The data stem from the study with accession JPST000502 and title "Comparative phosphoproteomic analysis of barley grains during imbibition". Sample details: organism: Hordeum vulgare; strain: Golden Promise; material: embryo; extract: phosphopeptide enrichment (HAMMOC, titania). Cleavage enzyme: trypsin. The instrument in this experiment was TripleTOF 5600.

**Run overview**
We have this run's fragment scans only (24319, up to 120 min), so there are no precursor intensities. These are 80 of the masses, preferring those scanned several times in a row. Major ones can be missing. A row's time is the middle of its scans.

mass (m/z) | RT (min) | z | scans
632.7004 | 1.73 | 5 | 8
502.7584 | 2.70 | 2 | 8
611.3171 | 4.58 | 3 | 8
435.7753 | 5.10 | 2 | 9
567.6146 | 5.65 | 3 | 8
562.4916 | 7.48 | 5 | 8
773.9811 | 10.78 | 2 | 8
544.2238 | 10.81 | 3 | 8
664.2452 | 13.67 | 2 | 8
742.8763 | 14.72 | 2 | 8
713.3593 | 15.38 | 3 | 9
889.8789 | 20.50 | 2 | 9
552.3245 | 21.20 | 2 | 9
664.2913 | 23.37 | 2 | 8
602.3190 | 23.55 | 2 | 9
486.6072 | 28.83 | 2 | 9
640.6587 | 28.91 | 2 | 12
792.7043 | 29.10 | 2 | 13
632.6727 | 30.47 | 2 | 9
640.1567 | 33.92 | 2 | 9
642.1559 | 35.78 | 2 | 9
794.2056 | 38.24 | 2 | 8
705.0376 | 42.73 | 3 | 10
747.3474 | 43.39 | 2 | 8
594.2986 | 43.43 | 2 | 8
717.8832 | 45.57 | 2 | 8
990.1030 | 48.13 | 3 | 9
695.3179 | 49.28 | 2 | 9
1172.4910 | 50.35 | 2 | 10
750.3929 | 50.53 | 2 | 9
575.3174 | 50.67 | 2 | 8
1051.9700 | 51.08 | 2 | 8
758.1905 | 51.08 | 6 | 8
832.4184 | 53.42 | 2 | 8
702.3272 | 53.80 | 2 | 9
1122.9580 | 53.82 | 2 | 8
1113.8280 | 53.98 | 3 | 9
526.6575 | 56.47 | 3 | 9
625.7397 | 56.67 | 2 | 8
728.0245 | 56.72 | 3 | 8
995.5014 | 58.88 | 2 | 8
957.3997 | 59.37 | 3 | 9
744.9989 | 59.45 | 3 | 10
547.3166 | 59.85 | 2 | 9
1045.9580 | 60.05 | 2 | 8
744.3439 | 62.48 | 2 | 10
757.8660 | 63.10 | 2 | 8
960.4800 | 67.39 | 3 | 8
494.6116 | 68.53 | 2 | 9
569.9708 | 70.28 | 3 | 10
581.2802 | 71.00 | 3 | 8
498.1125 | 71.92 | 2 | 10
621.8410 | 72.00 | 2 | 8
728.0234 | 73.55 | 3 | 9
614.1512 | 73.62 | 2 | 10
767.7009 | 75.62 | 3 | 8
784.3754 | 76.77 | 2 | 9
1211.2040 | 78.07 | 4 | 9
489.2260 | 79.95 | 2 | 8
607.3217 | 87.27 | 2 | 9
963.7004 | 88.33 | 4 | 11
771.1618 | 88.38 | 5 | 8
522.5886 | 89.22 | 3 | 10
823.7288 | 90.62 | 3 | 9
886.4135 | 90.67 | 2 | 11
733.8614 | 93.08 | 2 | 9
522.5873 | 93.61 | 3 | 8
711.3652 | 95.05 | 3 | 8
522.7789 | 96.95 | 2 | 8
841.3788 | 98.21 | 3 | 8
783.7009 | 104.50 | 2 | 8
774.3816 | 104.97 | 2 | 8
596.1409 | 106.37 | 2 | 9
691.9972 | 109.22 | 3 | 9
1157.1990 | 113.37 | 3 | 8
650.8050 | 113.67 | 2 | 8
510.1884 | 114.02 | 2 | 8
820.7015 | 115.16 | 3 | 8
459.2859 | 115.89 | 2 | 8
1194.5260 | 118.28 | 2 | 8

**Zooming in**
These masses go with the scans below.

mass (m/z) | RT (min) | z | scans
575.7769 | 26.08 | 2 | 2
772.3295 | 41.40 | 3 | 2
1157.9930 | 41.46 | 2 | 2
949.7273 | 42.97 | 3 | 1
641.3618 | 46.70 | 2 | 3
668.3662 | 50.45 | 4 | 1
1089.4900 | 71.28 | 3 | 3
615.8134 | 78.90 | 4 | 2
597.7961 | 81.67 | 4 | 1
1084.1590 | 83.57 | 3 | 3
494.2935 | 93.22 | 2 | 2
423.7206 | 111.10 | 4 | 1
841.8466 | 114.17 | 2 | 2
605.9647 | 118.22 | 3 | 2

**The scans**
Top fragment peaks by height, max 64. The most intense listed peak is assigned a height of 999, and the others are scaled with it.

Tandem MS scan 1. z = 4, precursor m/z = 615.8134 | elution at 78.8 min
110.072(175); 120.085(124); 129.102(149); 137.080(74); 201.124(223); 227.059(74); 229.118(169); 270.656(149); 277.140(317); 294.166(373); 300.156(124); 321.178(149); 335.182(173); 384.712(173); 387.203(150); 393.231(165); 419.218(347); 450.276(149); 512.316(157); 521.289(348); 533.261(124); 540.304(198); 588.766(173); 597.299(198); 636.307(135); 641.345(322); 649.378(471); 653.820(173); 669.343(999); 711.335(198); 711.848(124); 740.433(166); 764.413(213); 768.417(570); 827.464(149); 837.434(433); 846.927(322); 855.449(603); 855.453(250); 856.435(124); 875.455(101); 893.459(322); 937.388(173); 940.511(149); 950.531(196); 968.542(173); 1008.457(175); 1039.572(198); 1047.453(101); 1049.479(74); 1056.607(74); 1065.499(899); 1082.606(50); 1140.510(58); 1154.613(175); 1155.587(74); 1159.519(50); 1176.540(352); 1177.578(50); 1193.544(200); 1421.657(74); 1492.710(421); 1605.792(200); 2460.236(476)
Identified fragments: immonium H (110.072), y1-18 (129.102), int SL (201.124), int EV (229.118), b4^2 (270.656), b2-17 (277.140), b2 (294.166), int LAD (300.156), b5^2 (335.182), b6^2 (384.712), b3 (393.231), b7-18^2 (419.218), y3 (450.276), y9^2 (533.261), b4 (540.304), y10-17^2 (588.766), y5 (649.378), y11^2 (653.820), b5 (669.343), y12^2 (711.335), y6 (764.413), b6 (768.417), b7-18 (837.434), y15^2 (846.927), b7 (855.449), y7 (893.459), b8-18 (950.531), b8 (968.542), y8 (1008.457), b9 (1039.572), y9 (1065.499), b10 (1154.613), y10-17 (1176.540), y10 (1193.544), y12 (1421.657), y13 (1492.710), y14 (1605.792), precursor (2460.236)
Candidate: HRVFEVSLADLQGDEDQAFRK 99%

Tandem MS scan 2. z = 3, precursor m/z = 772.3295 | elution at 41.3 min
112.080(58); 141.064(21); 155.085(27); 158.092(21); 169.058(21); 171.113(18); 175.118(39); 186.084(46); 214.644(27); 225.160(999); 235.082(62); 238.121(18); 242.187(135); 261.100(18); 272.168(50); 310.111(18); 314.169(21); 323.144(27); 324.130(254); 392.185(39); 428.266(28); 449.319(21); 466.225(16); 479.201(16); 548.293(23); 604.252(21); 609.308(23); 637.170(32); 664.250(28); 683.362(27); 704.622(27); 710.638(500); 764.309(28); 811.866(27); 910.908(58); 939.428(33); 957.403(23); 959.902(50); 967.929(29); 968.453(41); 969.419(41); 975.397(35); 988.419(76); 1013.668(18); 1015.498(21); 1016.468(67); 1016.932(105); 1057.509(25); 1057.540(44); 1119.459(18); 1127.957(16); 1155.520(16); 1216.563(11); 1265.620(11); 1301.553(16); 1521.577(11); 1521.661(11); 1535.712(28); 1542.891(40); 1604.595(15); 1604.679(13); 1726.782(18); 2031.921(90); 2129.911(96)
Identified fragments: a2 (158.092), b2-17 (169.058), y1 (175.118), b2 (186.084), y3^2 (214.644), y3 (428.266), y6-98 (683.362), y19^3 (710.638), y6-17 (764.309), y14-98^2 (811.866), y16-98^2 (910.908), y17-98^2 (939.428), y16^2 (959.902), y18-98^2 (967.929), y8 (969.419), y17^2 (988.419), y19-98^2 (1016.468), y18^2 (1016.932), y9-98 (1057.509), y13-98 (1535.712), y19-98 (2031.921), y19 (2129.911)
Candidate: ANPGGPTSSEFDWSTGDT[+79.9663]PRR 95%

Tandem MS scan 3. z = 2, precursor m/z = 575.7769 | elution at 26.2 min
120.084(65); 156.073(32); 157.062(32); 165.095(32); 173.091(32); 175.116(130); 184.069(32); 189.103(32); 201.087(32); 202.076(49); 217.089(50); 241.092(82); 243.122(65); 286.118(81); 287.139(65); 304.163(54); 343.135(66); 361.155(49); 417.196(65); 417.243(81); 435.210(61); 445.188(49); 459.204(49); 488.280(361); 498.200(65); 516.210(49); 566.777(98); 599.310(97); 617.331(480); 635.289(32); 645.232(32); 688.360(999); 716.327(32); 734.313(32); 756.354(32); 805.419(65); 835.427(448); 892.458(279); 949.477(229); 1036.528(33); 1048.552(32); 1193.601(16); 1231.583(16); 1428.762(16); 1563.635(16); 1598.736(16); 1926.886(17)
Identified fragments: int AE-28 (173.091), y1 (175.116), b3-18 (184.069), int AE (201.087), b4-18 (241.092), y2-17 (287.139), y2 (304.163), y3 (417.243), b6-18 (445.188), y4 (488.280), b7-18 (516.210), precursor-18^2 (566.777), y5-18 (599.310), y5 (617.331), y6 (688.360), b9 (734.313), y7 (835.427), y8 (892.458), y9 (949.477)
Candidate: GGSGGFAEALER 99%

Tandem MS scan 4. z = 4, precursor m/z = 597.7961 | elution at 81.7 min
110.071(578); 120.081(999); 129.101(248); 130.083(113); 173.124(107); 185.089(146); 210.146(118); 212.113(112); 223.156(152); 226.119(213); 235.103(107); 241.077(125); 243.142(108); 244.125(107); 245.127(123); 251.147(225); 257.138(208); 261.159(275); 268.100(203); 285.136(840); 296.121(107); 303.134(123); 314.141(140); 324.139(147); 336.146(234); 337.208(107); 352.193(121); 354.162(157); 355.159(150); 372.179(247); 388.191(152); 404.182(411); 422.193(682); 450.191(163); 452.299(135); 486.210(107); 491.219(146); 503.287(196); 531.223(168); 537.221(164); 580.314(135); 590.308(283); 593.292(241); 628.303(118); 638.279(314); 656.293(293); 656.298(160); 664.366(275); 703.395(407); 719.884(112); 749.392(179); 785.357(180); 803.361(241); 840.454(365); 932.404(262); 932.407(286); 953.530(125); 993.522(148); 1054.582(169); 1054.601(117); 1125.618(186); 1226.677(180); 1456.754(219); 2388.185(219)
Identified fragments: immonium H (110.071), immonium F (120.081), y1-18 (129.101), y4-18^2 (243.142), y2-17 (244.125), a2 (257.138), y2 (261.159), b2 (285.136), b3-18 (404.182), b3 (422.193), y4 (503.287), b8^2 (531.223), y5 (590.308), precursor-18^4 (593.292), b5-18 (638.279), b5 (656.293), y12^2 (664.366), y6 (703.395), y13-18^2 (719.884), b6-18 (785.357), b6 (803.361), y7 (840.454), b7 (932.404), y8 (953.530), y9 (1054.582), y10 (1125.618), y11 (1226.677), y13 (1456.754)
Candidate: FHHFSFEETTATIHLSLENK 98%

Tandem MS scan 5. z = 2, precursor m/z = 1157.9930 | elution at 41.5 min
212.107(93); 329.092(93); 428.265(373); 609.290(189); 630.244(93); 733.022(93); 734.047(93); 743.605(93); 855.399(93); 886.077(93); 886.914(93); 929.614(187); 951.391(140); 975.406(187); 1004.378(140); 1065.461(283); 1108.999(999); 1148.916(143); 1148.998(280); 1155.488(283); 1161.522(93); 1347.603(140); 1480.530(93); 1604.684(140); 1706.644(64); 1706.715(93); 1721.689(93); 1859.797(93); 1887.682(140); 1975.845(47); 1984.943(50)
Identified fragments: y3 (428.265), y4 (609.290), y8-18 (951.391), y19^2 (1065.461), precursor-98^2 (1108.999), precursor-18^2 (1148.998), y9 (1155.488), b17 (1706.715), b18 (1887.682), y17 (1975.845)
Candidate: ANPGGPTSSEFDWSTGDT[+79.9663]PRR 90%

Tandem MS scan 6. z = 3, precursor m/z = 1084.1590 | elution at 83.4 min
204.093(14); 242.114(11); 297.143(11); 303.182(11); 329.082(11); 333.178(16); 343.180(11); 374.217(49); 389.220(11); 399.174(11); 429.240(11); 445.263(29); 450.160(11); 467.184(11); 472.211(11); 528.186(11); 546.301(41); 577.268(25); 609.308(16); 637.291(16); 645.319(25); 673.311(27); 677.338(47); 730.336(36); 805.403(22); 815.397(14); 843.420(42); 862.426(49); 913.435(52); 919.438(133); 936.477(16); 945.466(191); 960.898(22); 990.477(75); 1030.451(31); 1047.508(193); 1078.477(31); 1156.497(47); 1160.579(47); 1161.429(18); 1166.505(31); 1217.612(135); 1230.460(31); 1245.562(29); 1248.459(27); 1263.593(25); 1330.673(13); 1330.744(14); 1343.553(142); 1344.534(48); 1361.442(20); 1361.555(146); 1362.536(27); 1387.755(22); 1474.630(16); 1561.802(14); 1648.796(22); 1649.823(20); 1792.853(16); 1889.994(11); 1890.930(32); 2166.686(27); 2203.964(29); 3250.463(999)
Identified fragments: int PGS (242.114), y2 (303.182), y3 (374.217), y5 (546.301), y13^2 (609.308), y6 (677.338), y7 (805.403), y8 (862.426), y9 (919.438), y21^2 (945.466), b21^2 (960.898), y10 (990.477), y11 (1047.508), precursor-17^3 (1078.477), y12 (1160.579), b12 (1161.429), b26^2 (1166.505), y13 (1217.612), b13-18 (1230.460), b13 (1248.459), b14-98 (1263.593), y14 (1330.673), b14-18 (1343.553), b14 (1361.555), b33^2 (1474.630), y17 (1561.802), y18 (1648.796), y20 (1792.853), b24 (2203.964), precursor (3250.463)
Candidate: ASS[+79.9663]PPHGDAGGFSIPGSSSSGLGLGAGGQMTAAQR 75% or AS[+79.9663]SPPHGDAGGFSIPGSSSSGLGLGAGGQMTAAQR 20%

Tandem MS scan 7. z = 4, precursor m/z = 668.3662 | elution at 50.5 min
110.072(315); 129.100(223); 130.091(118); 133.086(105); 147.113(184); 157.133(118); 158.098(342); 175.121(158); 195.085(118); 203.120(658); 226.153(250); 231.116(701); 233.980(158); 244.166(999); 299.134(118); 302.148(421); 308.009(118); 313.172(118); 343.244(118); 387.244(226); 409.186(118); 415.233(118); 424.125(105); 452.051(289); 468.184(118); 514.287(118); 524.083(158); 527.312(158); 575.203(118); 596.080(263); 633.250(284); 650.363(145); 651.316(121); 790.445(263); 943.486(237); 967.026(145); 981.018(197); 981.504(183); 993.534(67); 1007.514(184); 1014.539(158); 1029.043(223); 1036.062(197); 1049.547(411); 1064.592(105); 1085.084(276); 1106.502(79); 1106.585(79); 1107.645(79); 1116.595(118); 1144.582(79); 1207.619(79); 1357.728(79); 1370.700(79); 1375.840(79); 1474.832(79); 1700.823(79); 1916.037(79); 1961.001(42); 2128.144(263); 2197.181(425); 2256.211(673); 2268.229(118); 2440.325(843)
Identified fragments: immonium H (110.072), y1 (147.113), a2 (203.120), y2-18 (226.153), b2 (231.116), y2 (244.166), b3 (302.148), a4 (387.244), b4 (415.233), y21^3 (790.445), b18^2 (967.026), b10-17 (993.534), y18^2 (1029.043), y19^2 (1064.592), y12-18 (1357.728), b14-17 (1474.832), b18-17 (1916.037), y19 (2128.144), y20 (2256.211), y22 (2440.325)
Candidate: MVALQAPVTVERPVRGDLEEHVPK 90%

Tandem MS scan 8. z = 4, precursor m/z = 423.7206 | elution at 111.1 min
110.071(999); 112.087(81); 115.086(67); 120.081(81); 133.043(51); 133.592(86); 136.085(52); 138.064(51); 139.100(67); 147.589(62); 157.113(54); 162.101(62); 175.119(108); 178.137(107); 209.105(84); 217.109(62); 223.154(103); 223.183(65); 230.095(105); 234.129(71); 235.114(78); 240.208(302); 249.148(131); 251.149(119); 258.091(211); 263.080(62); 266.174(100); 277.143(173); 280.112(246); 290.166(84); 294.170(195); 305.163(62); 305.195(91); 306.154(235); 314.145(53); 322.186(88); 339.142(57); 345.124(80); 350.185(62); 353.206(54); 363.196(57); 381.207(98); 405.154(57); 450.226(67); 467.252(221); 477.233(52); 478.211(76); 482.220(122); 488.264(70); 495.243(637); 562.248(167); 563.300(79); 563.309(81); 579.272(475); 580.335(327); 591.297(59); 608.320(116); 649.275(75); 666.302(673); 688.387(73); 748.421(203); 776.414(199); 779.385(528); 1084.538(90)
Identified fragments: immonium H (110.071), immonium R-17 (112.087), immonium F (120.081), immonium C(cam) (133.043), b2^2 (147.589), y1 (175.119), int AH (209.105), int HI-28 (223.154), int PC[+57.0215]-28 (230.095), int HI (251.149), int PC[+57.0215] (258.091), a2 (266.174), b2-17 (277.143), b2 (294.170), b8^3 (305.163), y7^3 (306.154), y2 (322.186), int HSN (339.142), int SPC[+57.0215] (345.124), a3 (353.206), b3-18 (363.196), b3 (381.207), b4-18 (477.233), b4-17 (478.211), y3 (482.220), b4 (495.243), y4-17 (562.248), y4 (579.272), a5 (580.335), b5-17 (591.297), b5 (608.320), y5-17 (649.275), y5 (666.302), a7 (748.421), b7 (776.414), y6 (779.385), y9 (1084.538)
Candidate: RHSNIPAHISPC[+57.0215]FR 99%

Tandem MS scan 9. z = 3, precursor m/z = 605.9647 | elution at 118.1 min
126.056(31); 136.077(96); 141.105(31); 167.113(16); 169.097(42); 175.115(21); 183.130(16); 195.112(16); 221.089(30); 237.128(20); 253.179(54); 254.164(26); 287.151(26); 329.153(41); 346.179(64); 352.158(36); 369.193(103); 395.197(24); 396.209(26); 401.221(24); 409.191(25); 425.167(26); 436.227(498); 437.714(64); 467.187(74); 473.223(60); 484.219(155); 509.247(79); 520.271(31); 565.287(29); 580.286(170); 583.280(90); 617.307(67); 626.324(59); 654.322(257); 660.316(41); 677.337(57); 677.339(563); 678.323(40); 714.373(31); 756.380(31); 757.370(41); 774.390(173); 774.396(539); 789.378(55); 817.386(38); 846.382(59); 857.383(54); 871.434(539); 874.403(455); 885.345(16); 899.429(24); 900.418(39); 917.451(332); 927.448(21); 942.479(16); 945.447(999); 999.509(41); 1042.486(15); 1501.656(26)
Identified fragments: immonium Y (136.077), int AP (169.097), int PP (195.112), b2 (254.164), y4-17 (329.153), y4 (346.179), b3-17 (352.158), b3 (369.193), b7^2 (409.191), y9^2 (436.227), b8^2 (437.714), b4-17 (467.187), b9^2 (473.223), b4 (484.219), y5 (509.247), y6 (580.286), b5 (583.280), y13^2 (617.307), a6 (626.324), b6 (654.322), y7-17 (660.316), y7 (677.337), y8-17 (757.370), y8 (774.390), b7 (817.386), b8-17 (857.383), y9 (871.434), b8 (874.403), a9 (917.451), b9-18 (927.448), y10 (942.479), b9 (945.447), y11 (999.509), b10 (1042.486)
Candidate: RPDDVAYGAPPPAYGGGR 99%

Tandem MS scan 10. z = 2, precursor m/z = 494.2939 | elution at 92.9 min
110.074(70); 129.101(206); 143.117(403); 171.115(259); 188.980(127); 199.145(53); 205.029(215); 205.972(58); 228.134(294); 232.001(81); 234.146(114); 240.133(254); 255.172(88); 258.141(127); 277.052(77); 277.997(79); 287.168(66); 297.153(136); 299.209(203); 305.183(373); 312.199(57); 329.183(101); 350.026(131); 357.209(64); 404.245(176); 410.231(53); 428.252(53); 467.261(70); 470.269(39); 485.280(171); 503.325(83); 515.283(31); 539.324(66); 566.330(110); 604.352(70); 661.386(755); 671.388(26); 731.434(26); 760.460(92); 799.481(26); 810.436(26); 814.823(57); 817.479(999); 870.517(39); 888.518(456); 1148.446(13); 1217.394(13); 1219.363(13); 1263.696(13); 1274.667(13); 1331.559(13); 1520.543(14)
Identified fragments: y1-18 (129.101), a2 (143.117), b2 (171.115), int VV (199.145), b3 (228.134), y2 (234.146), y3-18 (287.168), y3 (305.183), y4 (404.245), b6-18 (467.261), b6 (485.280), y5 (503.325), b7-18 (566.330), y7 (661.386), y8 (760.460), y9-18 (799.481), y9 (817.479), y10-18 (870.517), y10 (888.518)
Candidate: VAGVGTVVASK 99%

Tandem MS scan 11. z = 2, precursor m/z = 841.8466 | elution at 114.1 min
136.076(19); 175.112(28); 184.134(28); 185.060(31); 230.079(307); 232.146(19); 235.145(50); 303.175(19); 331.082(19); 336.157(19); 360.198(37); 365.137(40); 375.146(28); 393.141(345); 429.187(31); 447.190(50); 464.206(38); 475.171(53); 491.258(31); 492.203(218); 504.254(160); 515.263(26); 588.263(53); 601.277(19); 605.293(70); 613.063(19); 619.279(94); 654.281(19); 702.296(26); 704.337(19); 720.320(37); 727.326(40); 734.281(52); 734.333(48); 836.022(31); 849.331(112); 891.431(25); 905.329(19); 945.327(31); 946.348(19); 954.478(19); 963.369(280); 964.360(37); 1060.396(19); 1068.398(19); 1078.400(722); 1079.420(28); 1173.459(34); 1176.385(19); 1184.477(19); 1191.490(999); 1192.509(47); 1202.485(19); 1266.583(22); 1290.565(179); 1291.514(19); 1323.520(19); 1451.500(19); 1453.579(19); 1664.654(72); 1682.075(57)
Identified fragments: immonium Y (136.076), b2 (230.079), y3 (303.175), y4 (360.198), b3 (393.141), b4 (492.203), y6 (504.254), b5-17 (588.263), y7-18 (601.277), b5 (605.293), y7 (619.279), b6-18 (702.296), b6 (720.320), y14^2 (727.326), y9 (849.331), y10-17 (946.348), y10 (963.369), y11-18 (1060.396), y11 (1078.400), y12-18 (1173.459), y12 (1191.490), y13 (1290.565), b12 (1323.520)
Candidate: DNYVLDNDDDGSGAGR 99%

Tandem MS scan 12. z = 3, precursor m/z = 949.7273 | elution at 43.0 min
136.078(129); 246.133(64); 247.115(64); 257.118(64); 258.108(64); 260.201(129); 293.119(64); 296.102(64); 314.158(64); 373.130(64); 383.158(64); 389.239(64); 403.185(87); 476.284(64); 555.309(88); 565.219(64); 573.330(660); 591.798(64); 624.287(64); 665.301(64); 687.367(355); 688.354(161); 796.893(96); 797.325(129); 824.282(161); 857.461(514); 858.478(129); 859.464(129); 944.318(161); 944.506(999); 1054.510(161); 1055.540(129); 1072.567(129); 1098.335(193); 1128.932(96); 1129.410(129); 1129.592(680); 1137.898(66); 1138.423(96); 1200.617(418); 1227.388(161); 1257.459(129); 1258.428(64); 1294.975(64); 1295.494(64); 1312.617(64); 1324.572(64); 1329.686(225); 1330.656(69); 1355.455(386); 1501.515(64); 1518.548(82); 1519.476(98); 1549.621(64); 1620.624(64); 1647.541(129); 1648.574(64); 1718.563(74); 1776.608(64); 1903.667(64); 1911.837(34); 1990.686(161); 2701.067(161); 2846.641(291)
Identified fragments: immonium Y (136.078), int EQ (258.108), y2 (260.201), b4 (373.130), y3 (389.239), y5-18 (555.309), y5 (573.330), y12-18^2 (591.798), y6 (687.367), b13^2 (824.282), y8 (857.461), y9 (944.506), y10-17 (1055.540), y10 (1072.567), b9 (1098.335), b20-18^2 (1128.932), b10-98 (1129.410), y11 (1129.592), y12 (1200.617), b10 (1227.388), b11-98 (1257.459), y13-17 (1312.617), y13 (1329.686), b11 (1355.455), b14-98 (1620.624), b13 (1647.541), b14 (1718.563), b16 (1903.667), b17 (1990.686), b24 (2701.067)
Candidate: ADDAYHS[+79.9663]EEEQYEAGQSGLNPSEIK 90% or ADDAY[+79.9663]HSEEEQYEAGQSGLNPSEIK 5%

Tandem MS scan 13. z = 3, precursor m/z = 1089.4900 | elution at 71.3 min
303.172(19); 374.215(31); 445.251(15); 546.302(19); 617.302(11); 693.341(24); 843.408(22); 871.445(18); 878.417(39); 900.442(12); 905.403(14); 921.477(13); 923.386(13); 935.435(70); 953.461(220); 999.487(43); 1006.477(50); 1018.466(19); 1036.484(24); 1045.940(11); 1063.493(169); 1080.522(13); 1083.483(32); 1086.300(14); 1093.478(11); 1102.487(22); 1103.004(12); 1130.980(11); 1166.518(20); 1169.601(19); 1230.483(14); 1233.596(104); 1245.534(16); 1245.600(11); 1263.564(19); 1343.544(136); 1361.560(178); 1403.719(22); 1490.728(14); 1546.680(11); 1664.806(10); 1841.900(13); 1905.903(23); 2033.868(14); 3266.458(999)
Identified fragments: y2 (303.172), y3 (374.215), y4 (445.251), y5 (546.302), y13^2 (617.302), y6 (693.341), y9-64 (871.445), y8 (878.417), b20-18^2 (923.386), y9 (935.435), y21^2 (953.461), y10 (1006.477), b23^2 (1045.940), y11 (1063.493), precursor-18^3 (1083.483), b24-18^2 (1093.478), b24^2 (1102.487), b25^2 (1130.980), b26^2 (1166.518), y13-64 (1169.601), y13 (1233.596), b14-98 (1263.564), b14-18 (1343.544), b14 (1361.560), y15 (1403.719), y16 (1490.728), b34^2 (1546.680), y18 (1664.806), y21 (1905.903), b22 (2033.868), precursor (3266.458)
Candidate: ASS[+79.9663]PPHGDAGGFSIPGSSSSGLGLGAGGQM[+15.9949]TAAQR 70% or AS[+79.9663]SPPHGDAGGFSIPGSSSSGLGLGAGGQM[+15.9949]TAAQR 20%

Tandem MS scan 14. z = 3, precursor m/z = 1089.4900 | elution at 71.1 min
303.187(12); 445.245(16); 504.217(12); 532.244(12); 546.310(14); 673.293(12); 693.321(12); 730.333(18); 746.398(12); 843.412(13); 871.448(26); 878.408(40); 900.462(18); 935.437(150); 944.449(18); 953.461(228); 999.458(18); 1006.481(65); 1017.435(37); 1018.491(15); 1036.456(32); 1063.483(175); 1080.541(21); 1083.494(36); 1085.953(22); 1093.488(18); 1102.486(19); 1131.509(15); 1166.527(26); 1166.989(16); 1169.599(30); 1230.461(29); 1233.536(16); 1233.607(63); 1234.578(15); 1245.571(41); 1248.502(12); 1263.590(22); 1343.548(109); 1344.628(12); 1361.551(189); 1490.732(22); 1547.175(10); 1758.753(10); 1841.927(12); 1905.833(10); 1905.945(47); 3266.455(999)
Identified fragments: y4 (445.245), int PPHGD (504.217), y11^2 (532.244), y5 (546.310), y6 (693.321), y8 (878.408), y9 (935.437), y21-18^2 (944.449), y21^2 (953.461), y10 (1006.481), b22^2 (1017.435), y11 (1063.483), precursor-18^3 (1083.494), b24-18^2 (1093.488), b24^2 (1102.486), b26^2 (1166.527), y13-64 (1169.599), b13-18 (1230.461), y13 (1233.607), b14-98 (1263.590), b14-18 (1343.548), b14 (1361.551), y16 (1490.732), y21 (1905.945), precursor (3266.455)
Candidate: ASS[+79.9663]PPHGDAGGFSIPGSSSSGLGLGAGGQM[+15.9949]TAAQR 70% or AS[+79.9663]SPPHGDAGGFSIPGSSSSGLGLGAGGQM[+15.9949]TAAQR 20%

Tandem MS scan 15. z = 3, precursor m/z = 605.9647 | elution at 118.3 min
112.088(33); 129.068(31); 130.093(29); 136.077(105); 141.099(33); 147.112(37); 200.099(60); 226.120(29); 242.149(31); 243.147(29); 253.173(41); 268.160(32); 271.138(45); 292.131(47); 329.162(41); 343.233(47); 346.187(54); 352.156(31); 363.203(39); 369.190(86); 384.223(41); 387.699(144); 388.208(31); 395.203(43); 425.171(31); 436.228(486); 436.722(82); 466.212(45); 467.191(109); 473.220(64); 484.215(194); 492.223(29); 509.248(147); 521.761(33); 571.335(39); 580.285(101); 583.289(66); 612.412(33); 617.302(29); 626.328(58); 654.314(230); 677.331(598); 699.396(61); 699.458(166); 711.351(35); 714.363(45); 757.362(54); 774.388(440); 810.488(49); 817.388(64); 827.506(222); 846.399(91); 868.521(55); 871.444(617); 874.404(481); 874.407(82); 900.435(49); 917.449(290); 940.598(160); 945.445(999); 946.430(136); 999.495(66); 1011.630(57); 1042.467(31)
The same precursor as scan 9 and at about the same time. Shared peaks include that scan's y5, y6, y7, y8, y9, y9^2, y11 and y13^2.
Identified fragments: immonium R-17 (112.088), immonium Y (136.077), int GAP (226.120), int AYG (292.131), y4-17 (329.162), y4 (346.187), b3-17 (352.156), int APPP (363.203), b3 (369.190), y8^2 (387.699), y9^2 (436.228), b4-18 (466.212), b4-17 (467.191), b9^2 (473.220), b4 (484.215), y5-17 (492.223), y5 (509.248), b10^2 (521.761), y6 (580.285), b5 (583.289), y13^2 (617.302), a6 (626.328), b6 (654.314), y7 (677.331), y8-17 (757.362), y8 (774.388), b7 (817.388), y9 (871.444), b8 (874.404), a9 (917.449), b9 (945.445), y11 (999.495)
Candidate: RPDDVAYGAPPPAYGGGR 99%
Likely co-fragmented peptide: GAAALQSLRPVK, 2+, precursor 605.86. Ions: b2 (129.068), y1 (147.112), y3 (343.233), b5 (384.223), y6 (699.458), y7 (827.506), y8 (940.598), y9 (1011.630)

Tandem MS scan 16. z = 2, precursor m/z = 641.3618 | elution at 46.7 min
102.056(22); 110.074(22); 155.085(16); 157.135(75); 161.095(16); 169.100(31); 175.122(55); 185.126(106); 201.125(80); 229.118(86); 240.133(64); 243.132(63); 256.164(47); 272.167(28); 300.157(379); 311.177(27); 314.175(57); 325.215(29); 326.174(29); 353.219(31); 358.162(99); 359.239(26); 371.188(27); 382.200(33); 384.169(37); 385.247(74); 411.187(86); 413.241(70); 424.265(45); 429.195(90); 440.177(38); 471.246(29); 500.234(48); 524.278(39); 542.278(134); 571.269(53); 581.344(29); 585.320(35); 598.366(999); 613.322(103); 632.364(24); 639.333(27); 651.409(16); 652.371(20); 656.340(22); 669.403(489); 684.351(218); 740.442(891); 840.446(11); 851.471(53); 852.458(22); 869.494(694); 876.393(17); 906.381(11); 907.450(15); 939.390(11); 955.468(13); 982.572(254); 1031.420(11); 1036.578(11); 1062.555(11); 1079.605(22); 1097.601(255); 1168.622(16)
Identified fragments: immonium E (102.056), a2 (157.135), y1 (175.122), b2 (185.126), int DL-28 (201.125), int DL (229.118), int AAP (240.133), b3 (300.157), int LEA (314.175), int PAAL (353.219), int DLE (358.162), y3 (359.239), a4 (385.247), b4 (413.241), b5-18 (524.278), b5 (542.278), y6-17 (581.344), y6 (598.366), b6 (613.322), precursor-18^2 (632.364), y7-17 (652.371), y7 (669.403), b7 (684.351), y8 (740.442), y9-18 (851.471), b9 (852.458), y9 (869.494), y10 (982.572), b11 (1036.578), y11-18 (1079.605), y11 (1097.601), y12 (1168.622)
Candidate: LADLEAAPAALAR 99%

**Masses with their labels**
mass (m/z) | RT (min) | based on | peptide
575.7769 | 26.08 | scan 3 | GGSGGFAEALER
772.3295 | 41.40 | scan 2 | ANPGGPTSSEFDWSTGDT[+79.9663]PRR
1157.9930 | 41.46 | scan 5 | ANPGGPTSSEFDWSTGDT[+79.9663]PRR
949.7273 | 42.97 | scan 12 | ADDAYHS[+79.9663]EEEQYEAGQSGLNPSEIK (site uncertain)
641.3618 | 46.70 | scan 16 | LADLEAAPAALAR
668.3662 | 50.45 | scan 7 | MVALQAPVTVERPVRGDLEEHVPK
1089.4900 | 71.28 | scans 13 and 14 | ASS[+79.9663]PPHGDAGGFSIPGSSSSGLGLGAGGQM[+15.9949]TAAQR (site uncertain)
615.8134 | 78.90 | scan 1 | HRVFEVSLADLQGDEDQAFRK
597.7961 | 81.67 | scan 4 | FHHFSFEETTATIHLSLENK
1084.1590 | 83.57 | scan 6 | ASS[+79.9663]PPHGDAGGFSIPGSSSSGLGLGAGGQMTAAQR (site uncertain)
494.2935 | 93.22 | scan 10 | VAGVGTVVASK
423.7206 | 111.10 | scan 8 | RHSNIPAHISPC[+57.0215]FR
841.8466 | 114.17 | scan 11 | DNYVLDNDDDGSGAGR
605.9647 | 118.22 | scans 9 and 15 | RPDDVAYGAPPPAYGGGR